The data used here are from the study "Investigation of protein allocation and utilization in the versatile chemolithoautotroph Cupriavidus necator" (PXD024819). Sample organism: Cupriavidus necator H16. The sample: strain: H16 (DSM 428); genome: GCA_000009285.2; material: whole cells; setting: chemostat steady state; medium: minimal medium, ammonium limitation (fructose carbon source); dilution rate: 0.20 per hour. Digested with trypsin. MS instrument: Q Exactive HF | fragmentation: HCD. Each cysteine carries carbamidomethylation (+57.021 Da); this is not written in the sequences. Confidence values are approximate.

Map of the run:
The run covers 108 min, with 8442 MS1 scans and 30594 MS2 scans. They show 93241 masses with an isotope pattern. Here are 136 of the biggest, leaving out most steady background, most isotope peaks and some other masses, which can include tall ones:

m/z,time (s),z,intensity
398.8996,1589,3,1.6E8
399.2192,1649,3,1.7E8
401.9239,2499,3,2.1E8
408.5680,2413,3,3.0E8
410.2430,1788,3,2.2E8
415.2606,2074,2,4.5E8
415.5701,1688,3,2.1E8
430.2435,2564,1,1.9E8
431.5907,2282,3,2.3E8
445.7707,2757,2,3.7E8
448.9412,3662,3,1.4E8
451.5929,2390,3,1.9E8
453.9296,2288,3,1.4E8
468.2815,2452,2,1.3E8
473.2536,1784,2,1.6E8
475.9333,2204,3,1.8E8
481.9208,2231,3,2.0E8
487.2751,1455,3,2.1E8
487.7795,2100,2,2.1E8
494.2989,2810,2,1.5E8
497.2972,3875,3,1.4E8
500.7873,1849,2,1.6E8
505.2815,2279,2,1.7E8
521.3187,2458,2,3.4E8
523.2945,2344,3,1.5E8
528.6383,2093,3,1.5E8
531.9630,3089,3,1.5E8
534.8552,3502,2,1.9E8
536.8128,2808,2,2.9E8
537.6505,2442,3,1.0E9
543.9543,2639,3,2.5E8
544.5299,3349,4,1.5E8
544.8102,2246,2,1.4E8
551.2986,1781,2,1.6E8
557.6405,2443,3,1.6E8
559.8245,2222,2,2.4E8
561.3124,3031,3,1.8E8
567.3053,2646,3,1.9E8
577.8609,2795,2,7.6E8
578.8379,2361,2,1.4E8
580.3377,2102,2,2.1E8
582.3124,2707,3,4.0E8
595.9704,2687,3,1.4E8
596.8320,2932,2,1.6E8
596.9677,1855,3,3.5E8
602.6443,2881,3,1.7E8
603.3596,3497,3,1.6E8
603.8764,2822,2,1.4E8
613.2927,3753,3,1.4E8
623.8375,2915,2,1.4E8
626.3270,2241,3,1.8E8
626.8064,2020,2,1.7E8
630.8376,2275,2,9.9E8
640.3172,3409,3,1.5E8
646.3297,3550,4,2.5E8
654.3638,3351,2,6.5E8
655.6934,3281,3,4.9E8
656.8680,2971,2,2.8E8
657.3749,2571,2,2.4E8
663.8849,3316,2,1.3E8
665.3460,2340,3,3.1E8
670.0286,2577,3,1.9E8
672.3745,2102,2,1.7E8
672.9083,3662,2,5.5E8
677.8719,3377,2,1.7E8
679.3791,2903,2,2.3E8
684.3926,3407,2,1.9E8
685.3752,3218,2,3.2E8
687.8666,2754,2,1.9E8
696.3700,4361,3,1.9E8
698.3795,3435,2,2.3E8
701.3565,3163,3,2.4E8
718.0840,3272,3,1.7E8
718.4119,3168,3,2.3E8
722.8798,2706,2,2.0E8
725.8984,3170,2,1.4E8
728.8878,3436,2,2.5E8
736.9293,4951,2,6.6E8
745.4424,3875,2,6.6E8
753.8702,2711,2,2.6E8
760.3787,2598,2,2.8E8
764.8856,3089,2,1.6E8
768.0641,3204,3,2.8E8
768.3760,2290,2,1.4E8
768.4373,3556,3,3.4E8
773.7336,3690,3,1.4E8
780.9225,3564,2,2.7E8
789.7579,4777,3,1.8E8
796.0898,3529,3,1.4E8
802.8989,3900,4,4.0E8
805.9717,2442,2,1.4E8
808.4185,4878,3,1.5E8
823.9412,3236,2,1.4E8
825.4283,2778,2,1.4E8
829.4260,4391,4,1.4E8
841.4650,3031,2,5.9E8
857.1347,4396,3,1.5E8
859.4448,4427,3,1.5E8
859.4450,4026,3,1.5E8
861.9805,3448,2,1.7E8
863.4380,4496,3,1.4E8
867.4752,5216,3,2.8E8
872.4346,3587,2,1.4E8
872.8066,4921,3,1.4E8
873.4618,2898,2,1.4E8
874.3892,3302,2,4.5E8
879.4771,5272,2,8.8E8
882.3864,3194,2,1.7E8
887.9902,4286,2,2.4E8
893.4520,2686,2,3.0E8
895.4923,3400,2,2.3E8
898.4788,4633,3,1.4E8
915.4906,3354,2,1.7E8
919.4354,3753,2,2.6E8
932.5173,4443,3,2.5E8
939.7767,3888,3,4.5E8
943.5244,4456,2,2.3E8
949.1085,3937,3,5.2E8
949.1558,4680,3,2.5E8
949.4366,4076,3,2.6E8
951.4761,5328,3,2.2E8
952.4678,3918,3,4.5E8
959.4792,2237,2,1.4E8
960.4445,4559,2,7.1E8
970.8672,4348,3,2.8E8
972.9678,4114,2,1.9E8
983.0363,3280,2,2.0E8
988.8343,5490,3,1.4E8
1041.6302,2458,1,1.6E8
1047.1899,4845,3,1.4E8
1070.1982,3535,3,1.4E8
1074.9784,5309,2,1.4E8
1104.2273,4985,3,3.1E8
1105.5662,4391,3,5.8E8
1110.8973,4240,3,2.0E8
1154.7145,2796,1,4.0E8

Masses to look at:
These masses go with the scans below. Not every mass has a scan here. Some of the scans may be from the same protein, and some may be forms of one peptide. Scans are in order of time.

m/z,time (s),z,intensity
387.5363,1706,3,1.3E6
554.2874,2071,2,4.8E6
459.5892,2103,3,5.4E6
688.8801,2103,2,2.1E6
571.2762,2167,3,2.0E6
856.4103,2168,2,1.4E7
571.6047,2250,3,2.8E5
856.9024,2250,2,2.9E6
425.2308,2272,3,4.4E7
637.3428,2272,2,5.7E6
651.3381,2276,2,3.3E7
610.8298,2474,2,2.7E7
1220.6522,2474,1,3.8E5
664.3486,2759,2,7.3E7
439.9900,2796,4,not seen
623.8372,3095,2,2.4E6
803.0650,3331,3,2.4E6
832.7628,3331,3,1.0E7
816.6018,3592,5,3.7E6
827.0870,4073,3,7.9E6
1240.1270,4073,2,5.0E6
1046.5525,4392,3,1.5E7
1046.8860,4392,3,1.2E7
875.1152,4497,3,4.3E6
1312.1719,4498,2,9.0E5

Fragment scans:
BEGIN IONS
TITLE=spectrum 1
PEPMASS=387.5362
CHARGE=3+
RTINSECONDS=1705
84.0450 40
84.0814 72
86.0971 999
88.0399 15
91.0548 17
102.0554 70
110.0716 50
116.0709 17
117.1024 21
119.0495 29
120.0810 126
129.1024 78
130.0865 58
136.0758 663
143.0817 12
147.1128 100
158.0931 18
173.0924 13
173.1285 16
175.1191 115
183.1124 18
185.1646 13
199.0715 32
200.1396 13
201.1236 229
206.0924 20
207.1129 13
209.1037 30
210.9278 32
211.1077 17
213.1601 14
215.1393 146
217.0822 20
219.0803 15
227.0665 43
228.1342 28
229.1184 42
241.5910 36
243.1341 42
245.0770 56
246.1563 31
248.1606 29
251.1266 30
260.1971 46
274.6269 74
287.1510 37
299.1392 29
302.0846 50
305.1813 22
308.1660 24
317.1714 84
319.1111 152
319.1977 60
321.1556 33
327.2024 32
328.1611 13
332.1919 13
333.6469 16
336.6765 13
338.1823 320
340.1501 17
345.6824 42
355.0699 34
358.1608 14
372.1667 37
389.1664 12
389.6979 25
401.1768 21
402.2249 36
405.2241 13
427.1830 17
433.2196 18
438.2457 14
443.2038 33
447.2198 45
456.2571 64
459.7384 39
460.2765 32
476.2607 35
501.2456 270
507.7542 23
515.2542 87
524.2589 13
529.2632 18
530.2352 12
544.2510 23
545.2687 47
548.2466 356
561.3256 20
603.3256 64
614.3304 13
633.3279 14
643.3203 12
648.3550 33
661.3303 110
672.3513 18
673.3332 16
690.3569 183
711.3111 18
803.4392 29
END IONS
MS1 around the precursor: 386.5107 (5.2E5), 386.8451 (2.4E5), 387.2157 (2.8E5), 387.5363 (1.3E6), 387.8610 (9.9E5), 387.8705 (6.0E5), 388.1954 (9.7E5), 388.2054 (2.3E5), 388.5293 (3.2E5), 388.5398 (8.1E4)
Marked peaks:
147.11: y1 +K
248.16: y2 +T
319.20: y3 +A
456.26: y4 +H
603.33: y5 +F
690.36: y6 +S
345.68: y6 2+
803.44: y7 +L
402.22: y7 2+
459.74: y8 2+ +D
524.26: y9 2+ +E
243.13: b2 +LE
358.16: b3 +D
129.10: y1-H2O
130.09: y1-NH3
116.07: y2-NH3 2+
438.25: y4-H2O
672.35: y6-H2O
673.33: y6-NH3
336.68: y6-H2O 2+
515.25: y9-H2O 2+
340.15: b3-H2O
215.14: a2
372.17: int SFH
443.20: int SFHA
84.05: imm. E-H2O
84.08: imm. K-NH3
86.10: imm. L/I
88.04: imm. D
102.06: imm. E
110.07: imm. H
120.08: imm. F
Leading candidate: LEDLSFHATK (confidence 99%)
From: ATP-dependent protease ATPase subunit HslU (hslU, Q0KF69)

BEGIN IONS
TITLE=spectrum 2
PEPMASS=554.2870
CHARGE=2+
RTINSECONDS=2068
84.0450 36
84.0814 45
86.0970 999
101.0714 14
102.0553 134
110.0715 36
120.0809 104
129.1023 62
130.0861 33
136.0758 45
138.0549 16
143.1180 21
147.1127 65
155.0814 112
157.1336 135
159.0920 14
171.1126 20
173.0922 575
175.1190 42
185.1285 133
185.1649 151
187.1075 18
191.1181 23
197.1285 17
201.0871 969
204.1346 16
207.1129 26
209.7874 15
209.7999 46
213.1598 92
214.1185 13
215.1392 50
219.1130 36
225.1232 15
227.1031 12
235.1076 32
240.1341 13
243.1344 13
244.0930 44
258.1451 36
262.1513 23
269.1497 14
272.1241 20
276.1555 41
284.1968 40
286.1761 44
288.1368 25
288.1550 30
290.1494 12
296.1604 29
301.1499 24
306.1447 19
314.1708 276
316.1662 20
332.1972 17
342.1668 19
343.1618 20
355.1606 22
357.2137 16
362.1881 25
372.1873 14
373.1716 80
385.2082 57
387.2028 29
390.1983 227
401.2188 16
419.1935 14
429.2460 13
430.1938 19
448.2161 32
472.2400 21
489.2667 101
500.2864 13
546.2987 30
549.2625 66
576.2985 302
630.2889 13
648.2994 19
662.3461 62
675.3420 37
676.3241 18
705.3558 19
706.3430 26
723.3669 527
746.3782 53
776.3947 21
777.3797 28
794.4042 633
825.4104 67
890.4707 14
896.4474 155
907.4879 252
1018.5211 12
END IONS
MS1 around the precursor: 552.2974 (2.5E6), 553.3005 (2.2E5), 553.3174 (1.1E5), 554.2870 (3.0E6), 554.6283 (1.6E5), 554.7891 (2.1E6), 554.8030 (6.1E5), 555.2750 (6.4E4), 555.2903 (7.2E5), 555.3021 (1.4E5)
Marked peaks:
147.11: y1 +K
276.16: y2 +E
390.20: y3 +N
489.27: y4 +V
576.30: y5 +S
723.37: y6 +F
362.19: y6 2+
794.40: y7 +A
907.49: y8 +I
201.09: b2 +AE
314.17: b3 +I
385.21: b4 +A
129.10: y1-H2O
130.09: y1-NH3
258.15: y2-H2O
372.19: y3-H2O
373.17: y3-NH3
472.24: y4-NH3
705.36: y6-H2O
706.34: y6-NH3
776.39: y7-H2O
777.38: y7-NH3
1018.52: y9-H2O
296.16: b3-H2O
173.09: a2
286.18: a3
357.21: a4
157.13: int IA-CO
185.13: int IA
187.11: int SV
191.12: int AF-CO
207.11: int FS-CO
214.12: int VN
215.14: int EI-CO
219.11: int AF
225.12: int EI-H2O
235.11: int FS
243.13: int EI
244.09: int NE
288.14: int AFS-H2O
301.15: int SVN
306.14: int AFS
332.20: int IAF
343.16: int VNE
430.19: int SVNE
448.22: int FSVN
84.05: imm. E-H2O
84.08: imm. K-NH3
86.10: imm. L/I
102.06: imm. E
120.08: imm. F
Leading candidate: AEIAFSVNEK (confidence 99%)
From: ATP-dependent protease ATPase subunit HslU (hslU, Q0KF69)

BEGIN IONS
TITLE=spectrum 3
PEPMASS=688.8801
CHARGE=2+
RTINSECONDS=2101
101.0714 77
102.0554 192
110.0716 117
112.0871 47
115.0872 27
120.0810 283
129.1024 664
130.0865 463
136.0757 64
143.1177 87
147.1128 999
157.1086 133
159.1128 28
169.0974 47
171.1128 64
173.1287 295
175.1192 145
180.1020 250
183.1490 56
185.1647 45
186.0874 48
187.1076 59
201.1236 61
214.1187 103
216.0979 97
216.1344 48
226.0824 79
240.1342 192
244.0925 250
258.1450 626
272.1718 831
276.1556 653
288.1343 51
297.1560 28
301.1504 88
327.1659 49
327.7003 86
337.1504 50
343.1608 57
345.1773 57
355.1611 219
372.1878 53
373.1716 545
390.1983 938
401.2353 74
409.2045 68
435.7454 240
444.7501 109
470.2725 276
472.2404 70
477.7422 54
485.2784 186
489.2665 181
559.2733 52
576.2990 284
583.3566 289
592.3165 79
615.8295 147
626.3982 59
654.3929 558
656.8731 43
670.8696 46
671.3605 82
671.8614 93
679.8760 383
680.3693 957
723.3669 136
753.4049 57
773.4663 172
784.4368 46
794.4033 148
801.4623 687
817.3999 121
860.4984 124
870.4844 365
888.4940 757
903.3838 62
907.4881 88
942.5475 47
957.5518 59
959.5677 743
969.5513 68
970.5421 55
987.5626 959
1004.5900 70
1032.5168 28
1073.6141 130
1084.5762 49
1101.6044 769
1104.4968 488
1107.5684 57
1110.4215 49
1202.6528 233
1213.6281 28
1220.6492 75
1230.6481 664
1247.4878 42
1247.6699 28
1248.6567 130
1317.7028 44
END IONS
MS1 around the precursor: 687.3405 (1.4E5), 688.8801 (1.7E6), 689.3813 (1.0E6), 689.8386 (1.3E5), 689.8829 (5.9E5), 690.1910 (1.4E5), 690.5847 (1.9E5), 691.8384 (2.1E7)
Against scan 2, the neutral mass is about 269.19 Da heavier. Recurring here: that scan's y1, y2, y3, y4, y5, y6, y7 and y8. Shifted by that mass: that scan's b2 to 470.27 (b4 here), b3 to 583.36 (b5 here), b4 to 654.39 (b6 here).
Marked peaks:
147.11: y1 +K
276.16: y2 +E
390.20: y3 +N
489.27: y4 +V
576.30: y5 +S
723.37: y6 +F
794.40: y7 +A
907.49: y8 +I
1107.57: y10 +AE
1220.65: y11 +L
470.27: b4
583.36: b5 +I
654.39: b6 +A
327.70: b6 2+
801.46: b7 +F
401.24: b7 2+
888.49: b8 +S
444.75: b8 2+
987.56: b9 +V
1101.60: b10 +N
1230.65: b11 +E
615.83: b11 2+
129.10: y1-H2O
130.09: y1-NH3
258.15: y2-H2O
372.19: y3-H2O
373.17: y3-NH3
472.24: y4-NH3
559.27: y5-NH3
1202.65: y11-H2O
784.44: b7-NH3
870.48: b8-H2O
435.75: b8-H2O 2+
969.55: b9-H2O
970.54: b9-NH3
485.28: b9-H2O 2+
1084.58: b10-NH3
1213.63: b11-NH3
626.40: a6
773.47: a7
860.50: a8
959.57: a9
1073.61: a10
679.88: prec-H2O 2+
680.37: prec-NH3 2+
159.11: int SV-CO
169.10: int SV-H2O
187.11: int SV
214.12: int VN
216.10: int NE-CO
226.08: int NE-H2O
244.09: int NE
301.15: int SVN
343.16: int VNE
102.06: imm. E
112.09: imm. R-NH3
120.08: imm. F
Leading candidate: RLAEIAFSVNEK (confidence 99%)
From: ATP-dependent protease ATPase subunit HslU (hslU, Q0KF69)

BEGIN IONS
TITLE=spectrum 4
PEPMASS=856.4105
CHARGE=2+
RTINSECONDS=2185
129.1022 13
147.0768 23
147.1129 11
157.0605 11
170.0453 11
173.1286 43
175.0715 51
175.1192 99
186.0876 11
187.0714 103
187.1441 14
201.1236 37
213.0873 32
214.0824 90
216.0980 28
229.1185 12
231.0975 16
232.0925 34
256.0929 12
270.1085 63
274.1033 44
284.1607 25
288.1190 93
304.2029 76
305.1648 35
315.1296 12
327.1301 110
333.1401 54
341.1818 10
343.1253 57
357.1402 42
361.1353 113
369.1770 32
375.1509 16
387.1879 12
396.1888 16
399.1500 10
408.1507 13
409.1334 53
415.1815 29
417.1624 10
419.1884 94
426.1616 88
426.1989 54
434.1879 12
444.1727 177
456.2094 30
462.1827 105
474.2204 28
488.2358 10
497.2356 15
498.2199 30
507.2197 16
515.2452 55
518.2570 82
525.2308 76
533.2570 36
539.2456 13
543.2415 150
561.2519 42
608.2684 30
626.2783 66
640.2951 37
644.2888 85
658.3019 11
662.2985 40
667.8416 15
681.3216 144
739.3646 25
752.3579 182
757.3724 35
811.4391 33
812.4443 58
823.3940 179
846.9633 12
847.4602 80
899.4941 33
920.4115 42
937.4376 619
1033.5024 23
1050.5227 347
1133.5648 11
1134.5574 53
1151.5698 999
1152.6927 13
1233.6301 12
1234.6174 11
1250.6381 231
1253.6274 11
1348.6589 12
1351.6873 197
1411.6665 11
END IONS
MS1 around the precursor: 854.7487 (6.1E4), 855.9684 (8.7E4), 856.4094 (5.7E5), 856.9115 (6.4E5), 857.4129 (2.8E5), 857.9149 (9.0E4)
Marked peaks:
175.12: y1 +R
419.19: y3 +DE
518.26: y4 +V
681.32: y5 +Y
752.36: y6 +A
823.39: y7 +A
937.44: y8 +N
1050.52: y9 +I
1151.57: y10 +T
1250.64: y11 +V
1351.69: y12 +T
175.07: b2 +SS
232.09: b3 +G
361.14: b4 +E
462.18: b5 +T
561.25: b6 +V
662.30: b7 +T
920.41: y8-NH3
1033.50: y9-NH3
1133.56: y10-H2O
157.06: b2-H2O
214.08: b3-H2O
343.13: b4-H2O
444.17: b5-H2O
543.24: b6-H2O
644.29: b7-H2O
757.37: b8-H2O
147.08: a2
333.14: a4
434.19: a5
533.26: a6
173.13: int TV-CO
186.09: int NA
187.07: int GE
201.12: int TV
213.09: int ET-H2O
231.10: int ET
256.09: int SGE-H2O
270.11: int GET-H2O
274.10: int SGE
288.12: int GET
375.15: int SGET
387.19: int GETV
Leading candidate: SSGETVTINAAYVDER (confidence 99%)
From: ATP-dependent protease ATPase subunit HslU (hslU, Q0KF69)

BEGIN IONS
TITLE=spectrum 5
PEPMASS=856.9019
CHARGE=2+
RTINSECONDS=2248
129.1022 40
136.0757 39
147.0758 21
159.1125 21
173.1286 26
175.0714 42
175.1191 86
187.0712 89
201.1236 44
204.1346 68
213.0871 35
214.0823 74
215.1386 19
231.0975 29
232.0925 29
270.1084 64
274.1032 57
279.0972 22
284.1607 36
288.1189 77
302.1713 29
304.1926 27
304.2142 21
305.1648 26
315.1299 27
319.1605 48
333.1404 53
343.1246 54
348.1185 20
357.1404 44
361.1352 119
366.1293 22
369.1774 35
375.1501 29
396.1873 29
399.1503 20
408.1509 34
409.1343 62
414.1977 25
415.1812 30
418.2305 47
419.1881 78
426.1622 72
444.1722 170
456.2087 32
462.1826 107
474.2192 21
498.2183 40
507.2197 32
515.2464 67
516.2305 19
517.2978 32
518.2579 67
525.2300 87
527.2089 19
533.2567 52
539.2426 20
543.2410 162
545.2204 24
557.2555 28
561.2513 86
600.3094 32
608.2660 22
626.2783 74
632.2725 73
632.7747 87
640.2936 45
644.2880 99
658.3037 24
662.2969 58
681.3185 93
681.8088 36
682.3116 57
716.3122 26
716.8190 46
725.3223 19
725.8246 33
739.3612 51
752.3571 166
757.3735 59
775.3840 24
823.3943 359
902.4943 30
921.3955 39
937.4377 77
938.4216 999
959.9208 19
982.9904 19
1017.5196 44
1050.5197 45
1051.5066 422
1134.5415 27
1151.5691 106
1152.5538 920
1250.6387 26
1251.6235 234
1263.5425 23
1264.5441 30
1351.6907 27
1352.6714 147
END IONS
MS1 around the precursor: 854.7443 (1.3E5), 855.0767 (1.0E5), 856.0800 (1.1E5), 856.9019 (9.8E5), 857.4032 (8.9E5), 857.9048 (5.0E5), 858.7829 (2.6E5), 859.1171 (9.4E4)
Marked peaks:
175.12: y1 +R
419.19: y3 +DE
518.26: y4 +V
681.32: y5 +Y
752.36: y6 +A
823.39: y7 +A
938.42: y8 +D
1051.51: y9 +I
1152.55: y10 +T
1251.62: y11 +V
1352.67: y12 +T
175.07: b2 +SS
232.09: b3 +G
361.14: b4 +E
462.18: b5 +T
561.25: b6 +V
662.30: b7 +T
775.38: b8 +I
921.40: y8-NH3
1134.54: y10-H2O
214.08: b3-H2O
343.12: b4-H2O
444.17: b5-H2O
543.24: b6-H2O
644.29: b7-H2O
757.37: b8-H2O
147.08: a2
333.14: a4
533.26: a6
173.13: int TV-CO
187.07: int GE
201.12: int TV
213.09: int ET-H2O
215.14: int TI
231.10: int ET
270.11: int GET-H2O
274.10: int SGE
284.16: int TVT-H2O
288.12: int GET
302.17: int TVT
375.15: int SGET
136.08: imm. Y
Leading candidate: SSGETVTIDAAYVDER (confidence 99%)
From: ATP-dependent protease ATPase subunit HslU (hslU, Q0KF69) (or a close relative)

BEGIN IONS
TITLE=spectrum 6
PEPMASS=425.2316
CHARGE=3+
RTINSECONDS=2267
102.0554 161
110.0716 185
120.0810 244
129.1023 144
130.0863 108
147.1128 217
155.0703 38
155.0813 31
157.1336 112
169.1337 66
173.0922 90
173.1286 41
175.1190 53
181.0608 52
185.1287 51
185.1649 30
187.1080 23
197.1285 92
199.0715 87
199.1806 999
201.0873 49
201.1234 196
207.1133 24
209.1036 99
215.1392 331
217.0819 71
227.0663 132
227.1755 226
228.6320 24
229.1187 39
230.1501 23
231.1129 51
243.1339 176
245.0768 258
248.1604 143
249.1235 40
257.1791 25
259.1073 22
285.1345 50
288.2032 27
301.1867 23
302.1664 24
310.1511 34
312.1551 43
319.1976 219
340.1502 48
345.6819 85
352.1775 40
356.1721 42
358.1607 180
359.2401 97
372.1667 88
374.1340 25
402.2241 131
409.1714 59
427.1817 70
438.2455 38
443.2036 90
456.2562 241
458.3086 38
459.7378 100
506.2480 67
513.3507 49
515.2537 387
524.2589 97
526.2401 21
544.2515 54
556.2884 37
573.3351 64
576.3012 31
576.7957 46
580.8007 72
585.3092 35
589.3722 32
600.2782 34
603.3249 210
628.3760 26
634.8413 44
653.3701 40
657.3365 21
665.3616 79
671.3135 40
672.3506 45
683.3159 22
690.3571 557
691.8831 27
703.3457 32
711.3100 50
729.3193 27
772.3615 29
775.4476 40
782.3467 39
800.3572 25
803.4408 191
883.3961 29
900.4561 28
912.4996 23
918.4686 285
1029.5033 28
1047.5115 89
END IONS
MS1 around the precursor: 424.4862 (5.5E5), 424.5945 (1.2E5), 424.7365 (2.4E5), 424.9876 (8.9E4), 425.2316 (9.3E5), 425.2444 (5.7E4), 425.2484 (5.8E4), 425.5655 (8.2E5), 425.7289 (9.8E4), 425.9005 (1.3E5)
Against scan 1, the neutral mass is about 113.09 Da heavier. The peaks in common include that scan's y4, y5, y6, y6 2+, y7, y7 2+, y8 2+ and y9 2+.
Marked peaks:
147.11: y1 +K
248.16: y2 +T
319.20: y3 +A
456.26: y4 +H
228.63: y4 2+
603.32: y5 +F
302.17: y5 2+
690.36: y6 +S
345.68: y6 2+
803.44: y7 +L
402.22: y7 2+
918.47: y8 +D
459.74: y8 2+
1047.51: y9 +E
524.26: y9 2+
580.80: y10 2+ +L
227.18: b2 +LL
129.10: y1-H2O
130.09: y1-NH3
230.15: y2-H2O
301.19: y3-H2O
438.25: y4-H2O
585.31: y5-H2O
672.35: y6-H2O
900.46: y8-H2O
1029.50: y9-H2O
515.25: y9-H2O 2+
199.18: a2
155.08: int AT-H2O
173.09: int AT
173.13: int LS-CO
201.12: int LS
209.10: int HA
215.14: int LE-CO
217.08: int ED-CO
227.07: int ED-H2O
229.12: int DL
243.13: int LE
245.08: int ED
285.13: int FH
310.15: int HAT
340.15: int LED-H2O
356.17: int FHA
358.16: int LED
372.17: int SFH
443.20: int SFHA
102.06: imm. E
110.07: imm. H
120.08: imm. F
Leading candidate: LLEDLSFHATK (confidence 99%)
From: ATP-dependent protease ATPase subunit HslU (hslU, Q0KF69)

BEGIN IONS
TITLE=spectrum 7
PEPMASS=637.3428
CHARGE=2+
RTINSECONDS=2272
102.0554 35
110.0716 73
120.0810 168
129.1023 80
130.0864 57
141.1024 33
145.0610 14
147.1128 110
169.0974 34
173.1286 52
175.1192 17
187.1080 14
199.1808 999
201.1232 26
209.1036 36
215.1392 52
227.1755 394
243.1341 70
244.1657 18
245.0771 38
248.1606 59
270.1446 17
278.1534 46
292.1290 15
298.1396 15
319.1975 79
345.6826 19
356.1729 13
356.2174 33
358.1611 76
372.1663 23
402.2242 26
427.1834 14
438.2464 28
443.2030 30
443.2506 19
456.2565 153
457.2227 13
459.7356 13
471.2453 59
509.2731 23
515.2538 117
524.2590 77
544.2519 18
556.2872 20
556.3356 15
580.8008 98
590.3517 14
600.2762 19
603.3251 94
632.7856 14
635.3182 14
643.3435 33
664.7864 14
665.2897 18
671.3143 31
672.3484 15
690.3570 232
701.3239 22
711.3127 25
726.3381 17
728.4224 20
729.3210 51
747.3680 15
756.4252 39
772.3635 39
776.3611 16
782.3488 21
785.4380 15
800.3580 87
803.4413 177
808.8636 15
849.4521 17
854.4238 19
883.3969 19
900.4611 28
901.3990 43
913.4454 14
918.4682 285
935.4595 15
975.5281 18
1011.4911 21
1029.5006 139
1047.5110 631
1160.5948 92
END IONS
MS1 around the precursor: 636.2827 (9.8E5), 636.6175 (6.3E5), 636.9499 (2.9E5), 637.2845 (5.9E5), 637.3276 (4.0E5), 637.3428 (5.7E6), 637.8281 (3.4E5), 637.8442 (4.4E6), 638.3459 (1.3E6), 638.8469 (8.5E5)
Same neutral mass as scan 6, at another charge and at about the same time. Recurring here: scan 6's y6 2+, y7, y7 2+, y8, y8 2+, y9, y9 2+ and y10 2+.
Marked peaks:
147.11: y1 +K
248.16: y2 +T
319.20: y3 +A
456.26: y4 +H
603.33: y5 +F
690.36: y6 +S
345.68: y6 2+
803.44: y7 +L
402.22: y7 2+
918.47: y8 +D
459.74: y8 2+
1047.51: y9 +E
524.26: y9 2+
1160.59: y10 +L
580.80: y10 2+
227.18: b2 +LL
356.22: b3 +E
471.25: b4 +D
129.10: y1-H2O
130.09: y1-NH3
438.25: y4-H2O
672.35: y6-H2O
785.44: y7-H2O
900.46: y8-H2O
1029.50: y9-H2O
515.25: y9-H2O 2+
199.18: a2
443.25: a4
173.13: int LS-CO
201.12: int LS
209.10: int HA
215.14: int LE-CO
243.13: int LE
245.08: int ED
356.17: int FHA
358.16: int LED
372.17: int SFH
443.20: int SFHA
457.22: int FHAT
102.06: imm. E
110.07: imm. H
120.08: imm. F
Leading candidate: LLEDLSFHATK (confidence 99%)
From: ATP-dependent protease ATPase subunit HslU (hslU, Q0KF69)
Likely co-fragmented peptide: KGDAITGIPAETDDSVTFHAGTTLK (4+), giving y6 590.35, b7 643.34, b8 756.43, y9 975.53

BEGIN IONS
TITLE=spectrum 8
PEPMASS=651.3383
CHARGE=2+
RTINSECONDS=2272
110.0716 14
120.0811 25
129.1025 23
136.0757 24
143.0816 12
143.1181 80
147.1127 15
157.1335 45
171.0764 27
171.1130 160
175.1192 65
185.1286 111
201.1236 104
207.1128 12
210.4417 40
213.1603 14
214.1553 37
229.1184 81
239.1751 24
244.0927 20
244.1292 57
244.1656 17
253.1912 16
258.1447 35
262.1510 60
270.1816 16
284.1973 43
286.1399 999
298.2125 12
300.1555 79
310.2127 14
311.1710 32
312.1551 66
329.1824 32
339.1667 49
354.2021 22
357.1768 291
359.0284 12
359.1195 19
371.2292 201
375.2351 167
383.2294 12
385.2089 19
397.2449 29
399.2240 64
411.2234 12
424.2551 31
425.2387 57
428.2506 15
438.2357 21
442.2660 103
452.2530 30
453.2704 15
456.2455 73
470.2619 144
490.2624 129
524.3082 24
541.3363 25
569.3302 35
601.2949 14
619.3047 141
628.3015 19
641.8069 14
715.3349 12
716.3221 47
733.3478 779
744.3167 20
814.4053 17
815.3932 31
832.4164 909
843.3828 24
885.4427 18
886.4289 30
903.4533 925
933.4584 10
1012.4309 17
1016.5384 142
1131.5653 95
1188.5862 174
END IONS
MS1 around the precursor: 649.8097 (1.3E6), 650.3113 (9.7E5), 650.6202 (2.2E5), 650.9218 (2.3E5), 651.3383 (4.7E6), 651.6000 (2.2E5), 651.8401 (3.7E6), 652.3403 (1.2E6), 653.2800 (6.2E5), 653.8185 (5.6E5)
Marked peaks:
175.12: y1 +R
262.15: y2 +S
375.24: y3 +L
490.26: y4 +D
619.30: y5 +E
733.35: y6 +N
832.42: y7 +V
903.45: y8 +A
1016.54: y9 +L
1131.57: y10 +D
1188.59: y11 +G
171.11: b2 +LG
286.14: b3 +D
399.22: b4 +L
470.26: b5 +A
569.33: b6 +V
601.29: y5-H2O
715.33: y6-H2O
716.32: y6-NH3
814.41: y7-H2O
815.39: y7-NH3
885.44: y8-H2O
886.43: y8-NH3
452.25: b5-H2O
143.12: a2
258.14: a3
371.23: a4
442.27: a5
541.34: a6
157.13: int LA-CO
185.13: int LA
201.12: int LS
229.12: int DL
244.09: int NE
284.20: int LAV
300.16: int DLA
357.18: int GDLA
359.12: int NED
Leading candidate: LGDLAVNEDLSR (confidence 99%)
From: ATP-dependent protease ATPase subunit HslU (hslU, Q0KF69)

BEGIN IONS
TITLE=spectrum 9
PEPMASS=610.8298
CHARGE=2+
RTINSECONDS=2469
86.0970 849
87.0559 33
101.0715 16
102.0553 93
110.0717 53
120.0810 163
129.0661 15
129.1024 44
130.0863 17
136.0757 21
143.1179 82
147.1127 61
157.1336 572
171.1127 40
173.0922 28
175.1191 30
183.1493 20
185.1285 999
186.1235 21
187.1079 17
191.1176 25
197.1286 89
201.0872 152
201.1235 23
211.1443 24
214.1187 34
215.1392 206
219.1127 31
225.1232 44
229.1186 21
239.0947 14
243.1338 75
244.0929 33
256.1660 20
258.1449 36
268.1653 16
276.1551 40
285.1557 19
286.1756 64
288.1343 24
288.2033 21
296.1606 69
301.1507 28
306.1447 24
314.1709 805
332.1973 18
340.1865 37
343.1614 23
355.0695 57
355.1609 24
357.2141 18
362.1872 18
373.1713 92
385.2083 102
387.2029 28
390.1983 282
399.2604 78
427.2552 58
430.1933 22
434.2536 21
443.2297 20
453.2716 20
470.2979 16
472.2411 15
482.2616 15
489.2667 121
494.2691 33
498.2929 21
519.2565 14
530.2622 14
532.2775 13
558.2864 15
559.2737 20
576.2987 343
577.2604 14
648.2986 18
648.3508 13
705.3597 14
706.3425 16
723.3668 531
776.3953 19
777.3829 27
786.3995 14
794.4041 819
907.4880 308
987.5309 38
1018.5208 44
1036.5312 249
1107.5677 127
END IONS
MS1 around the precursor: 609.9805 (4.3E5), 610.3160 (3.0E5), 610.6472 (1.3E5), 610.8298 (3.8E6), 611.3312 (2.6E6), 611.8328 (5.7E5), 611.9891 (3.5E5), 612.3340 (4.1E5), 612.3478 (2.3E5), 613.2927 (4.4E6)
Relative to scan 2, this peptide measures about 113.09 Da heavier. Recurring here: scan 2's y2, y3, y4, y5, y6, y6 2+, y7 and y8. Moved by the same mass: that scan's b2 to 314.17 (b3 here), b3 to 427.26 (b4 here), b4 to 498.29 (b5 here).
Marked peaks:
147.11: y1 +K
276.16: y2 +E
390.20: y3 +N
489.27: y4 +V
576.30: y5 +S
723.37: y6 +F
362.19: y6 2+
794.40: y7 +A
907.49: y8 +I
1036.53: y9 +E
1107.57: y10 +A
185.13: b2 +LA
314.17: b3 +E
427.26: b4 +I
498.29: b5 +A
129.10: y1-H2O
130.09: y1-NH3
258.14: y2-H2O
373.17: y3-NH3
472.24: y4-NH3
558.29: y5-H2O
559.27: y5-NH3
705.36: y6-H2O
706.34: y6-NH3
776.40: y7-H2O
777.38: y7-NH3
1018.52: y9-H2O
296.16: b3-H2O
157.13: a2
286.18: a3
399.26: a4
470.30: a5
173.09: int AE-CO
186.12: int VN-CO
187.11: int SV
191.12: int AF-CO
201.09: int AE
214.12: int VN
215.14: int EI-CO
219.11: int AF
225.12: int EI-H2O
243.13: int EI
244.09: int NE
288.13: int AFS-H2O
301.15: int SVN
306.14: int AFS
332.20: int IAF
343.16: int VNE
385.21: int AEIA
430.19: int SVNE
86.10: imm. L/I
87.06: imm. N
102.06: imm. E
120.08: imm. F
Leading candidate: LAEIAFSVNEK (confidence 99%)
From: ATP-dependent protease ATPase subunit HslU (hslU, Q0KF69)

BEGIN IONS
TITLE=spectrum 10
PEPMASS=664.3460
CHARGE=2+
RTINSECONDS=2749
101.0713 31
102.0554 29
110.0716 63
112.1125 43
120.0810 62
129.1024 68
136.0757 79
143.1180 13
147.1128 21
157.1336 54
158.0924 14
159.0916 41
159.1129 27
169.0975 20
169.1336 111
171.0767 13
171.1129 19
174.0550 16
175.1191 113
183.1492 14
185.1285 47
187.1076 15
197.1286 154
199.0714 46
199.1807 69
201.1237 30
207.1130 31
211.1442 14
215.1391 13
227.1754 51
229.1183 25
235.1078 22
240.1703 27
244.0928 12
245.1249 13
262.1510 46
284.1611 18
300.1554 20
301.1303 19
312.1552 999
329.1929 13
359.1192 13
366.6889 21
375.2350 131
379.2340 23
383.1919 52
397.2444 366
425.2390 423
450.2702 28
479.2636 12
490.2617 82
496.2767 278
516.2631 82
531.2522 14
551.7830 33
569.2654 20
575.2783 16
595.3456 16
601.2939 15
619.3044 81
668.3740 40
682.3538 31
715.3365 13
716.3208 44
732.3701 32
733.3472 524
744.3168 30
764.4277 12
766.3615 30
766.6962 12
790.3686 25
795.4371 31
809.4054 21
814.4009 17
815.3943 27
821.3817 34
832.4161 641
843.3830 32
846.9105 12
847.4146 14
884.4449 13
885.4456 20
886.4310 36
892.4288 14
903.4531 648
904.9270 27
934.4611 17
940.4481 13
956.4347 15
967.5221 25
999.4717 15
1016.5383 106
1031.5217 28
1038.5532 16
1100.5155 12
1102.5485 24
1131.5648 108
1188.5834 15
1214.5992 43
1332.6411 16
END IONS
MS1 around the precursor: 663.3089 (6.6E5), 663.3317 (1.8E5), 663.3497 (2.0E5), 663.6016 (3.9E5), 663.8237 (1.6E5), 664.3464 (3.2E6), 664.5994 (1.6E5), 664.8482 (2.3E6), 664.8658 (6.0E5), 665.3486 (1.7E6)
Relative to scan 8, the neutral mass is about 26.02 Da heavier. The peaks in common include that scan's y4, y5, y6, y7, y8, y9, y10 and y11. Shifted by that mass: that scan's b2 to 197.13, b3 to 312.16, b4 to 425.24, b5 to 496.28, b6 to 595.35.
Marked peaks:
175.12: y1 +R
262.15: y2 +S
375.24: y3 +L
490.26: y4 +D
619.30: y5 +E
733.35: y6 +N
832.42: y7 +V
903.45: y8 +A
1016.54: y9 +L
1131.56: y10 +D
1188.58: y11 +G
197.13: b2 +[Delta:H(2)C(2)]-LG
312.16: b3 +D
425.24: b4 +L
496.28: b5 +A
595.35: b6 +V
158.09: y1-NH3
245.12: y2-NH3
601.29: y5-H2O
715.34: y6-H2O
716.32: y6-NH3
814.40: y7-H2O
815.39: y7-NH3
885.45: y8-H2O
886.43: y8-NH3
112.11: a1
169.13: a2
284.16: a3
397.24: a4
143.12: int AV-CO
157.13: int LA-CO
171.11: int AV
185.13: int LA
201.12: int LS
229.12: int DL
244.09: int NE
300.16: int DLA
359.12: int NED
102.06: imm. E
Leading candidate: [Delta:H(2)C(2)]-LGDLAVNEDLSR (confidence 90%)
From: ATP-dependent protease ATPase subunit HslU (hslU, Q0KF69)

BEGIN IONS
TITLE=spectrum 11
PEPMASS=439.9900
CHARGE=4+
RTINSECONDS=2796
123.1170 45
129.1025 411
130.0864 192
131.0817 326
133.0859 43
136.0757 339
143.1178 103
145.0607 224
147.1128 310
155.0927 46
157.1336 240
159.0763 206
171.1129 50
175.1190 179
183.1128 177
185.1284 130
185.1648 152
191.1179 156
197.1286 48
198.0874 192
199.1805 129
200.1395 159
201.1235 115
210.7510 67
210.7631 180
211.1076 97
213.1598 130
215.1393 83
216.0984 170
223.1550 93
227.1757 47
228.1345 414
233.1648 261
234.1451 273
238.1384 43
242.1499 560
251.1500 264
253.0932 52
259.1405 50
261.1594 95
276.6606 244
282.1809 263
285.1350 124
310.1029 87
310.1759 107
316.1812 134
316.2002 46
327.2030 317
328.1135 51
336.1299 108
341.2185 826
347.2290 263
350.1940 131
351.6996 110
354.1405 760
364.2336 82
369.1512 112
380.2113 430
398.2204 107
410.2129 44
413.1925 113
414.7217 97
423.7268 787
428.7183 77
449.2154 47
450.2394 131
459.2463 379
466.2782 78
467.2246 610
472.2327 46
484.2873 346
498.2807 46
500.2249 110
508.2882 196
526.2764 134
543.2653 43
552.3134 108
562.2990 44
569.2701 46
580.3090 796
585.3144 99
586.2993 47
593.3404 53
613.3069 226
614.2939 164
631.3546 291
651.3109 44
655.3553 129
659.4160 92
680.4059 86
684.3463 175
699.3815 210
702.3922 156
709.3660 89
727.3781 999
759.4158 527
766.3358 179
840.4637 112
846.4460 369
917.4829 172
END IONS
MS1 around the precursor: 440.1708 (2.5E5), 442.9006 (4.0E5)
Marked peaks:
147.11: y1 +K
234.15: y2 +S
347.23: y3 +L
484.29: y4 +H
631.35: y5 +F
316.18: y5 2+
702.39: y6 +A
351.70: y6 2+
759.42: y7 +G
380.21: y7 2+
846.45: y8 +S
423.73: y8 2+
917.48: y9 +A
459.25: y9 2+
354.14: b3 +TDH
467.22: b4 +I
580.31: b5 +L
727.38: b6 +F
840.46: b7 +I
129.10: y1-H2O
130.09: y1-NH3
466.28: y4-H2O
414.72: y8-H2O 2+
450.24: y9-H2O 2+
336.13: b3-H2O
449.22: b4-H2O
562.30: b5-H2O
709.37: b6-H2O
552.31: a5
699.38: a6
131.08: int AS-CO
145.06: int SG
157.13: int IA-CO
159.08: int AS
183.11: int LS-H2O
185.13: int IA
198.09: int ASG-H2O
199.18: int IL-CO
201.12: int LS
216.10: int ASG
223.16: int HI-CO
227.18: int IL
233.16: int LF-CO
251.15: int HI
253.09: int DH
261.16: int LF
285.14: int FH
364.23: int HIL
398.22: int FHL
413.19: int GAFH
Leading candidate: TDHILFIASGAFHLSK (confidence 99%)
From: ATP-dependent protease ATPase subunit HslU (hslU, Q0KF69)

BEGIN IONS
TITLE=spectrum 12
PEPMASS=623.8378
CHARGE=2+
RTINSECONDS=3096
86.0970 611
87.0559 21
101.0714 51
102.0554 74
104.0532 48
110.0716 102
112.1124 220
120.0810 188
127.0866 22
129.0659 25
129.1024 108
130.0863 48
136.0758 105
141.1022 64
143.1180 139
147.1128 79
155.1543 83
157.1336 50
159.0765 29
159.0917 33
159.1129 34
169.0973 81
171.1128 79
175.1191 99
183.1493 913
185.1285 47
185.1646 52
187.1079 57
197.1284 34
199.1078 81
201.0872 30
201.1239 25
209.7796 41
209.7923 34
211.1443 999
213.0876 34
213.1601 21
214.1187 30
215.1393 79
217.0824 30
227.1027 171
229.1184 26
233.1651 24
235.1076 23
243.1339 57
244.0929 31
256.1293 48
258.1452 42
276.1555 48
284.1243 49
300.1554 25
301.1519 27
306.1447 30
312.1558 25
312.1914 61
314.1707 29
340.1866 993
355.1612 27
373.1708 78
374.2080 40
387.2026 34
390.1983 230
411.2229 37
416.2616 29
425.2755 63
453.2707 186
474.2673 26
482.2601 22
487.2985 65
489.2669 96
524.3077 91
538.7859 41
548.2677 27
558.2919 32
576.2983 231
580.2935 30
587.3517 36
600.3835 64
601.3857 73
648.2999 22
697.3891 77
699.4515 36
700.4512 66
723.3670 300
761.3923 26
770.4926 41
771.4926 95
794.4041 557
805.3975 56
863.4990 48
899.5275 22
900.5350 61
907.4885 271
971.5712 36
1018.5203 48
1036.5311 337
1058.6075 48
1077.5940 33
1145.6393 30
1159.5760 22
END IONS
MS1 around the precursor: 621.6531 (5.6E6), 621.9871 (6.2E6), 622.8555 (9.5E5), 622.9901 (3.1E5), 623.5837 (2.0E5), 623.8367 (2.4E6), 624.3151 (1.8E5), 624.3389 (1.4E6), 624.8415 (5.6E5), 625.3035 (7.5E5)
Against scan 9, this peptide measures about 26.02 Da heavier. The peaks in common include scan 9's y2, y3, y4, y5, y6, y7, y8 and y9. Moved by the same mass: scan 9's b2 to 211.14, b3 to 340.19, b4 to 453.27, b5 to 524.31.
Marked peaks:
147.11: y1 +K
276.16: y2 +E
390.20: y3 +N
489.27: y4 +V
576.30: y5 +S
723.37: y6 +F
794.40: y7 +A
907.49: y8 +I
1036.53: y9 +E
211.14: b2 +[Delta:H(2)C(2)]-LA
340.19: b3 +E
453.27: b4 +I
524.31: b5 +A
129.10: y1-H2O
130.09: y1-NH3
258.15: y2-H2O
373.17: y3-NH3
558.29: y5-H2O
1018.52: y9-H2O
112.11: a1
183.15: a2
312.19: a3
425.28: a4
157.13: int IA-CO
159.11: int SV-CO
169.10: int SV-H2O
185.13: int IA
187.11: int SV
201.09: int AE
214.12: int VN
215.14: int EI-CO
235.11: int FS
243.13: int EI
244.09: int NE
301.15: int SVN
306.14: int AFS
314.17: int AEI
86.10: imm. L/I
87.06: imm. N
102.06: imm. E
120.08: imm. F
Leading candidate: [Delta:H(2)C(2)]-LAEIAFSVNEK (confidence 90%)
From: ATP-dependent protease ATPase subunit HslU (hslU, Q0KF69)

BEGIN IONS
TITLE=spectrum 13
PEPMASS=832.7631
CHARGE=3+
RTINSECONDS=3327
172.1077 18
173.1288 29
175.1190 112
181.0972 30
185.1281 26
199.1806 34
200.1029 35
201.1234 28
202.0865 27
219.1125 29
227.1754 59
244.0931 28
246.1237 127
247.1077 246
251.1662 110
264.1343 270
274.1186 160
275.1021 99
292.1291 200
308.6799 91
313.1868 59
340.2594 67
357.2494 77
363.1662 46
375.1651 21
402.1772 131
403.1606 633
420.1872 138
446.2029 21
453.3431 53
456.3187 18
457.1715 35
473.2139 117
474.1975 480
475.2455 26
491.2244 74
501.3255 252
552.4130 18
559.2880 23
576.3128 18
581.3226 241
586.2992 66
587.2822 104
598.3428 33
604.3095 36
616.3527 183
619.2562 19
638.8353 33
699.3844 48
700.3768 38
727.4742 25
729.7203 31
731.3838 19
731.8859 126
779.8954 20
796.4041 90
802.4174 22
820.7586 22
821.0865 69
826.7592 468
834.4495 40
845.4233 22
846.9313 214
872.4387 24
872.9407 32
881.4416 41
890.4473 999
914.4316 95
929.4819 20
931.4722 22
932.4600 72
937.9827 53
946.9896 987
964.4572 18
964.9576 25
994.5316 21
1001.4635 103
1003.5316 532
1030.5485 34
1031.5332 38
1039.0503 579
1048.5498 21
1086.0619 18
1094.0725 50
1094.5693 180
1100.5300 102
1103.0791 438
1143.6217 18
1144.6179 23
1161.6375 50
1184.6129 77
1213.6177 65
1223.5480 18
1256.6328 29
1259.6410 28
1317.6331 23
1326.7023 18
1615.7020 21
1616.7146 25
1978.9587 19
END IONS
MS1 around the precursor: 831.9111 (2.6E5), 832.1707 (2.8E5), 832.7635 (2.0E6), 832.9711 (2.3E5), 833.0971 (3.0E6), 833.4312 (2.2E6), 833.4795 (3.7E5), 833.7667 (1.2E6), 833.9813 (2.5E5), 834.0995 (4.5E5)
Marked peaks:
175.12: y1 +R
501.33: y4 +GIR
251.17: y4 2+
616.35: y5 +D
308.68: y5 2+
731.38: y6 +D
802.42: y7 +A
475.25: y8 2+ +F
1048.55: y9 +V
1161.64: y10 +L
581.32: y10 2+
638.84: y11 2+ +D
731.89: y13 2+ +SV
796.40: y14 2+ +E
846.93: y15 2+ +T
890.45: y16 2+ +S
946.99: y17 2+ +L
1003.53: y18 2+ +L
1039.05: y19 2+ +A
1103.08: y20 2+ +Q
1184.61: y21 2+ +Y
292.13: b2 +QY
420.19: b3 +Q
491.22: b4 +A
604.31: b5 +L
598.34: y5-H2O
931.47: y8-H2O
932.46: y8-NH3
1030.55: y9-H2O
1031.53: y9-NH3
1143.62: y10-H2O
1144.62: y10-NH3
1259.64: y11-NH3
881.44: y16-H2O 2+
937.98: y17-H2O 2+
994.53: y18-H2O 2+
1094.07: y20-H2O 2+
1094.57: y20-NH3 2+
274.12: b2-H2O
275.10: b2-NH3
402.18: b3-H2O
403.16: b3-NH3
473.21: b4-H2O
474.20: b4-NH3
586.30: b5-H2O
587.28: b5-NH3
699.38: b6-H2O
1317.63: b12-H2O
264.13: a2
576.31: a5
826.76: prec-H2O 3+
172.11: int QA-CO
173.13: int LS-CO
185.13: int AL
199.18: int LL-CO
200.10: int QA
201.12: int LS
219.11: int FA
227.18: int LL
313.19: int QAL
363.17: int YQA
Leading candidate: QYQALLSTESVDLVFADDGIRR (confidence 99%)
From: ATP-dependent protease ATPase subunit HslU (hslU, Q0KF69)

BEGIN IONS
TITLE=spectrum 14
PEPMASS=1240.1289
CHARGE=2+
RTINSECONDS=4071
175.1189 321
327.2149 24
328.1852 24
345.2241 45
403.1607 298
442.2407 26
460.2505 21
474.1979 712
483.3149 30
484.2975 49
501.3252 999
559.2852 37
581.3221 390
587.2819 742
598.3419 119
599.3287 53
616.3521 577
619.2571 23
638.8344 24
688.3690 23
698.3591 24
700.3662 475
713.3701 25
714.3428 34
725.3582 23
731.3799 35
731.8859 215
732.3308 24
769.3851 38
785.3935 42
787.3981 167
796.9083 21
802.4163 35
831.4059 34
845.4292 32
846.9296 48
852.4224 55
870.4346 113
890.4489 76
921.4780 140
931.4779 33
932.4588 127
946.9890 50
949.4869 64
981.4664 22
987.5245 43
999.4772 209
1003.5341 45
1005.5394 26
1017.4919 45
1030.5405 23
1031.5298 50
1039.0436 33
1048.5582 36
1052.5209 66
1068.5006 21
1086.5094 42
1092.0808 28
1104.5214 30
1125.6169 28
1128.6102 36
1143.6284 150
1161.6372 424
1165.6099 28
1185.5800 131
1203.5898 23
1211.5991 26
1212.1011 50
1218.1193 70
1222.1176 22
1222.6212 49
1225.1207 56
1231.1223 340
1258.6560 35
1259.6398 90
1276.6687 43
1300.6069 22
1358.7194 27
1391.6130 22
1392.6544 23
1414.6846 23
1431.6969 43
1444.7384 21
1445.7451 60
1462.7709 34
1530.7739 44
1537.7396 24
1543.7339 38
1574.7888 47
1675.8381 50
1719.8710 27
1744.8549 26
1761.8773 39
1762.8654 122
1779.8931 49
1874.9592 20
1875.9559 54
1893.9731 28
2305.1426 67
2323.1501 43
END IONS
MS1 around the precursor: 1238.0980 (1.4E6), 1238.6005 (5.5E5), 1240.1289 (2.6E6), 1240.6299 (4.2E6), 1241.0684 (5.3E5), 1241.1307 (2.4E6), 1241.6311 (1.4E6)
Compared with scan 13, this peptide measures about 17.02 Da lighter. Shared peaks include that scan's y10, y11 2+, y13 2+, y15 2+, y16 2+, y17 2+, y18 2+ and y19 2+. Moved by the same mass: that scan's b3 to 403.16, b4 to 474.20, b5 to 587.28.
Marked peaks:
175.12: y1 +R
501.33: y4 +GIR
616.35: y5 +D
731.38: y6 +D
802.42: y7 +A
949.49: y8 +F
1048.56: y9 +V
1161.64: y10 +L
1276.67: y11 +D
638.83: y11 2+
688.37: y12 2+ +V
1462.77: y13 +S
731.89: y13 2+
846.93: y15 2+ +TE
1779.89: y16 +S
890.45: y16 2+
946.99: y17 2+ +L
1003.53: y18 2+ +L
1039.04: y19 2+ +A
403.16: b3 +[Gln->pyro-Glu]-QYQ
474.20: b4 +A
587.28: b5 +L
700.37: b6 +L
787.40: b7 +S
1017.49: b9 +TE
1104.52: b10 +S
1203.59: b11 +V
1431.70: b13 +DL
1530.77: b14 +V
2305.14: b21
483.31: y4-H2O
484.30: y4-NH3
598.34: y5-H2O
599.33: y5-NH3
713.37: y6-H2O
785.39: y7-NH3
931.48: y8-H2O
932.46: y8-NH3
1030.54: y9-H2O
1031.53: y9-NH3
1143.63: y10-H2O
1258.66: y11-H2O
1259.64: y11-NH3
1445.75: y13-NH3
1574.79: y14-NH3
1675.84: y15-NH3
1761.88: y16-H2O
1762.87: y16-NH3
1874.96: y17-H2O
1875.96: y17-NH3
769.39: b7-H2O
870.43: b8-H2O
999.48: b9-H2O
1086.51: b10-H2O
1185.58: b11-H2O
1300.61: b12-H2O
1414.68: b13-NH3
559.29: a5
1231.12: prec-H2O 2+
327.21: int GIR
328.19: int VDL
442.24: int DGIR
Leading candidate: [Gln->pyro-Glu]-QYQALLSTESVDLVFADDGIRR (confidence 99%)
From: ATP-dependent protease ATPase subunit HslU (hslU, Q0KF69)

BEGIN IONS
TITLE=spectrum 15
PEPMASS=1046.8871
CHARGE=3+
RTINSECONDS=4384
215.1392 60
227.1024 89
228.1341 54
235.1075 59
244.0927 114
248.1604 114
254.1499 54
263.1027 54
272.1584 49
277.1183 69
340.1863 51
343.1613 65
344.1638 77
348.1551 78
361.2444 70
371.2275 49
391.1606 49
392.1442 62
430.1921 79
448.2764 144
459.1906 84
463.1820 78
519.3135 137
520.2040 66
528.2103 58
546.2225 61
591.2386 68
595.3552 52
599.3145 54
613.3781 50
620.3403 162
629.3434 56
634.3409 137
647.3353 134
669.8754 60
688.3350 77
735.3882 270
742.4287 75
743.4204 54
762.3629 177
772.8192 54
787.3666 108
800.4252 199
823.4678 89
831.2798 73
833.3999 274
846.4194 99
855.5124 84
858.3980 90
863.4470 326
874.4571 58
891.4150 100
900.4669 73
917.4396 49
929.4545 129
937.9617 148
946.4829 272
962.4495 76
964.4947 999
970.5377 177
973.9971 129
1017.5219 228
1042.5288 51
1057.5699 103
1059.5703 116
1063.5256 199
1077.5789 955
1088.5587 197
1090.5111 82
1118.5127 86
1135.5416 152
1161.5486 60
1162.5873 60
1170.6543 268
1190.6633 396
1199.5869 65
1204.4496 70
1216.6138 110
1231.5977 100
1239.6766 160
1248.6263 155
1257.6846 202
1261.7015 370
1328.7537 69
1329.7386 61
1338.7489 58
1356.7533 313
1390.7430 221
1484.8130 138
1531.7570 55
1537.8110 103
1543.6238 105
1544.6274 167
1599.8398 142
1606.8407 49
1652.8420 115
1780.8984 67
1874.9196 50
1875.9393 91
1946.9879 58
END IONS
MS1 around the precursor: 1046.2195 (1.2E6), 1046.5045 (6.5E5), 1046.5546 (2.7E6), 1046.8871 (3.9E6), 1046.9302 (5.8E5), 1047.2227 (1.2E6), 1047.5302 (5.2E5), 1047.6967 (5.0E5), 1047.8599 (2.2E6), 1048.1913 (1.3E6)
Marked peaks:
248.16: y2 +TK
361.24: y3 +L
448.28: y4 +S
519.31: y5 +A
634.34: y6 +D
735.39: y7 +T
863.45: y8 +Q
964.49: y9 +T
1077.58: y10 +L
1190.66: y11 +I
1261.70: y12 +A
1390.74: y13 +E
1537.81: y14 +F
1652.84: y15 +D
1780.90: y16 +Q
613.38: b5
742.43: b6 +E
855.51: b7 +L
970.54: b8 +D
1057.57: b9 +S
1170.65: b10 +L
1257.68: b11 +S
629.34: b11 2+
1356.75: b12 +V
1484.81: b13 +Q
1599.84: b14 +D
800.43: b14 2+
1875.94: b16 +FE
1946.99: b17 +A
974.00: b17 2+
846.42: y8-NH3
946.48: y9-H2O
1059.57: y10-H2O
1239.68: b11-H2O
620.34: b11-H2O 2+
1338.75: b12-H2O
669.88: b12-H2O 2+
1328.75: a12
215.14: int LT
228.13: int VQ
235.11: int DF-CO
244.09: int QD
254.15: int ASL-H2O
263.10: int DF
272.16: int ASL
277.12: int FE
343.16: int VQD
348.16: int FEA
391.16: int QDF
392.14: int DFE
430.19: int SVQD
463.18: int DFEA
520.20: int QDFE
595.36: int PIRVE
Leading candidate: FPIRVELDSLSVQDFEAILTQTDASLTK selected as M+2 (confidence 99%)
From: ATP-dependent protease ATPase subunit HslU (hslU, Q0KF69)

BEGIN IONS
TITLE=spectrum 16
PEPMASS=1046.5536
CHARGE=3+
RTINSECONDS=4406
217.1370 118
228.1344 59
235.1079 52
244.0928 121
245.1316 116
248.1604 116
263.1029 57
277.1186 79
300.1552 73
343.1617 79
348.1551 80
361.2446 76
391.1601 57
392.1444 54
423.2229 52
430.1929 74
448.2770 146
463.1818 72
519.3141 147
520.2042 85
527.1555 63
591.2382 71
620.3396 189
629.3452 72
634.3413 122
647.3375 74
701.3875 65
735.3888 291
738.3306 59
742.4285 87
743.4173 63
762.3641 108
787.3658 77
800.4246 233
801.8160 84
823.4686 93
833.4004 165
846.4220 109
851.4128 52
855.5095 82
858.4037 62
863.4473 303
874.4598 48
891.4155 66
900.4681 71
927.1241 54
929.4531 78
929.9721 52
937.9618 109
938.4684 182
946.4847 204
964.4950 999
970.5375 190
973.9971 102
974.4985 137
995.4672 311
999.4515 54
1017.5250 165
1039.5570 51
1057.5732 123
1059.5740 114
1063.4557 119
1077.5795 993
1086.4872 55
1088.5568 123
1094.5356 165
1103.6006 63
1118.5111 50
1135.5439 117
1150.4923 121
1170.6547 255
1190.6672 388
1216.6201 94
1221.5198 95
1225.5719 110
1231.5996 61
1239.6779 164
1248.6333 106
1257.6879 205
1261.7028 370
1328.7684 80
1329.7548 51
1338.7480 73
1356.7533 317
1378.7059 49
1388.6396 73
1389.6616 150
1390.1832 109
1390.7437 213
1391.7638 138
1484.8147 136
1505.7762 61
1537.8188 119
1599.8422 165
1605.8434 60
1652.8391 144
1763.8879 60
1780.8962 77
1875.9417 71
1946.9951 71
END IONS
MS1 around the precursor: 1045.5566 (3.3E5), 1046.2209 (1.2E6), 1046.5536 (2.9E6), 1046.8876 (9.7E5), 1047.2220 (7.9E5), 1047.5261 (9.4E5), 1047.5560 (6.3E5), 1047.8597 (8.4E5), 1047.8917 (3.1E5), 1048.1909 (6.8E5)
Marked peaks:
248.16: y2 +TK
361.24: y3 +L
448.28: y4 +S
519.31: y5 +A
634.34: y6 +D
735.39: y7 +T
863.45: y8 +Q
964.50: y9 +T
1077.58: y10 +L
1190.67: y11 +I
1261.70: y12 +A
1390.74: y13 +E
1537.82: y14 +F
1652.84: y15 +D
1780.90: y16 +Q
245.13: b2 +FP
742.43: b6
855.51: b7 +L
970.54: b8 +D
1057.57: b9 +S
1170.65: b10 +L
1257.69: b11 +S
629.35: b11 2+
1356.75: b12 +V
1484.81: b13 +Q
1599.84: b14 +D
800.42: b14 2+
1875.94: b16 +FE
1947.00: b17 +A
974.00: b17 2+
846.42: y8-NH3
423.22: y8-H2O 2+
946.48: y9-H2O
1059.57: y10-H2O
1039.56: b9-H2O
1239.68: b11-H2O
620.34: b11-H2O 2+
1338.75: b12-H2O
929.97: b16-NH3 2+
217.14: a2
228.13: int VQ
235.11: int DF-CO
244.09: int QD
263.10: int DF
277.12: int FE
343.16: int VQD
348.16: int FEA
391.16: int QDF
392.14: int DFE
430.19: int SVQD
463.18: int DFEA
520.20: int QDFE
974.50: b17 2+ M+1
Leading candidate: FPIRVELDSLSVQDFEAILTQTDASLTK selected as M+1 (confidence 99%)
From: ATP-dependent protease ATPase subunit HslU (hslU, Q0KF69)

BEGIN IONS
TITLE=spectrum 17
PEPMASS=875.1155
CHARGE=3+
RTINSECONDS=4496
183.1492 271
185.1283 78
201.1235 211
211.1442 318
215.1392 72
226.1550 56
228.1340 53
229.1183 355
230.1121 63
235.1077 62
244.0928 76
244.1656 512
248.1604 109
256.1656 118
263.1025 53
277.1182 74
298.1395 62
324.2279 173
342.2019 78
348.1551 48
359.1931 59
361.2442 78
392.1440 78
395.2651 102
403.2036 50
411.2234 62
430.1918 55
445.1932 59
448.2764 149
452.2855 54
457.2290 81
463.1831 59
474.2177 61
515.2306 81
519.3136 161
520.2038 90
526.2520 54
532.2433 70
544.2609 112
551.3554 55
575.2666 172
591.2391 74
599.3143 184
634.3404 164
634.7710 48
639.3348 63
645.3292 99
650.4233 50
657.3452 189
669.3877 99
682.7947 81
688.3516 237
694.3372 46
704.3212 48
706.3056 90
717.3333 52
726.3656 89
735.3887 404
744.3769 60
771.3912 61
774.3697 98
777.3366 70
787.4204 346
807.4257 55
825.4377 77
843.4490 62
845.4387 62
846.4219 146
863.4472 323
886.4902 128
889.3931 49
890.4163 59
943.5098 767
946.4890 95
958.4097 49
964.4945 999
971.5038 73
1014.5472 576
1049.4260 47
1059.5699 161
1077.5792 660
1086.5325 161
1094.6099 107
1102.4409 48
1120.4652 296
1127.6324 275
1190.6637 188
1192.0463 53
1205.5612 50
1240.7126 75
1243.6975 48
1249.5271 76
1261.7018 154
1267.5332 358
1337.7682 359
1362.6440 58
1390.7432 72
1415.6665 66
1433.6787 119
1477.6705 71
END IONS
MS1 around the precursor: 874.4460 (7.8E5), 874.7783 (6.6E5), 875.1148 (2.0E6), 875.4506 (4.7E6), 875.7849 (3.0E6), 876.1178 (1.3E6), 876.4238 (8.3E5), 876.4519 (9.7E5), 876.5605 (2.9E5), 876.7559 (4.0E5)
Marked peaks:
248.16: y2 +TK
361.24: y3 +L
448.28: y4 +S
519.31: y5 +A
634.34: y6 +D
735.39: y7 +T
863.45: y8 +Q
964.49: y9 +T
1077.58: y10 +L
1190.66: y11 +I
1261.70: y12 +A
1390.74: y13 +E
229.12: b2 +VE
342.20: b3 +L
457.23: b4 +D
544.26: b5 +S
657.35: b6 +L
744.38: b7 +S
843.45: b8 +V
971.50: b9 +Q
1086.53: b10 +D
1362.64: b12 +FE
1433.68: b13 +A
359.19: y7-H2O 2+
845.44: y8-H2O
846.42: y8-NH3
946.49: y9-H2O
1059.57: y10-H2O
1243.70: y12-H2O
526.25: b5-H2O
639.33: b6-H2O
726.37: b7-H2O
825.44: b8-H2O
1415.67: b13-H2O
201.12: a2
943.51: a9
185.13: int AI
215.14: int LT
228.13: int VQ
230.11: int TQ
235.11: int DF-CO
244.09: int QD
263.10: int DF
277.12: int FE
348.16: int FEA
392.14: int DFE
430.19: int SVQD
445.19: int ELDS
463.18: int DFEA
520.20: int QDFE
Leading candidate: VELDSLSVQDFEAILTQTDASLTK (confidence 99%)
From: ATP-dependent protease ATPase subunit HslU (hslU, Q0KF69)

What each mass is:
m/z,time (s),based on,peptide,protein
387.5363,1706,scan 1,LEDLSFHATK,hslU
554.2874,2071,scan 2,AEIAFSVNEK,hslU
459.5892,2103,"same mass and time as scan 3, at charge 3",RLAEIAFSVNEK,hslU
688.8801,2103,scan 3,RLAEIAFSVNEK,hslU
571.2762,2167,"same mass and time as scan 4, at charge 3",SSGETVTINAAYVDER,hslU
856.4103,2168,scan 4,SSGETVTINAAYVDER,hslU
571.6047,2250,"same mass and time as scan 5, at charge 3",SSGETVTIDAAYVDER,hslU (or a close relative)
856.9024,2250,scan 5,SSGETVTIDAAYVDER,hslU (or a close relative)
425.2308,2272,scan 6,LLEDLSFHATK,hslU
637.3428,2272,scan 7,LLEDLSFHATK,hslU
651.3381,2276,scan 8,LGDLAVNEDLSR,hslU
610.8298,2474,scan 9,LAEIAFSVNEK,hslU
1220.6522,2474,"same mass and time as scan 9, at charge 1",LAEIAFSVNEK,hslU
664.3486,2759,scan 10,[Delta:H(2)C(2)]-LGDLAVNEDLSR,hslU
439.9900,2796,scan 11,TDHILFIASGAFHLSK,hslU
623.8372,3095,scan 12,[Delta:H(2)C(2)]-LAEIAFSVNEK,hslU
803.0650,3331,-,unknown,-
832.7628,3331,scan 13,QYQALLSTESVDLVFADDGIRR,hslU
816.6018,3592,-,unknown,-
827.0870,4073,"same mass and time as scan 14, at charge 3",[Gln->pyro-Glu]-QYQALLSTESVDLVFADDGIRR,hslU
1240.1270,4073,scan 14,[Gln->pyro-Glu]-QYQALLSTESVDLVFADDGIRR,hslU
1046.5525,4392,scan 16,FPIRVELDSLSVQDFEAILTQTDASLTK selected as M+1,hslU
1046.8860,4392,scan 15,FPIRVELDSLSVQDFEAILTQTDASLTK selected as M+2,hslU
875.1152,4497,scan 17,VELDSLSVQDFEAILTQTDASLTK,hslU
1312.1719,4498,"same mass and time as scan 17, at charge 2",VELDSLSVQDFEAILTQTDASLTK,hslU

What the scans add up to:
- Scans 1, 2, 3, 4, 5, 6, 7, 8, 9, 10, 11, 12, 13, 14, 15, 16 and 17: 12 peptides of ATP-dependent protease ATPase subunit HslU (hslU, Q0KF69). These scans cover residues 299-314, 326-386 and 402-440 of its 443 residues. 1 of the peptides could also come from a close relative.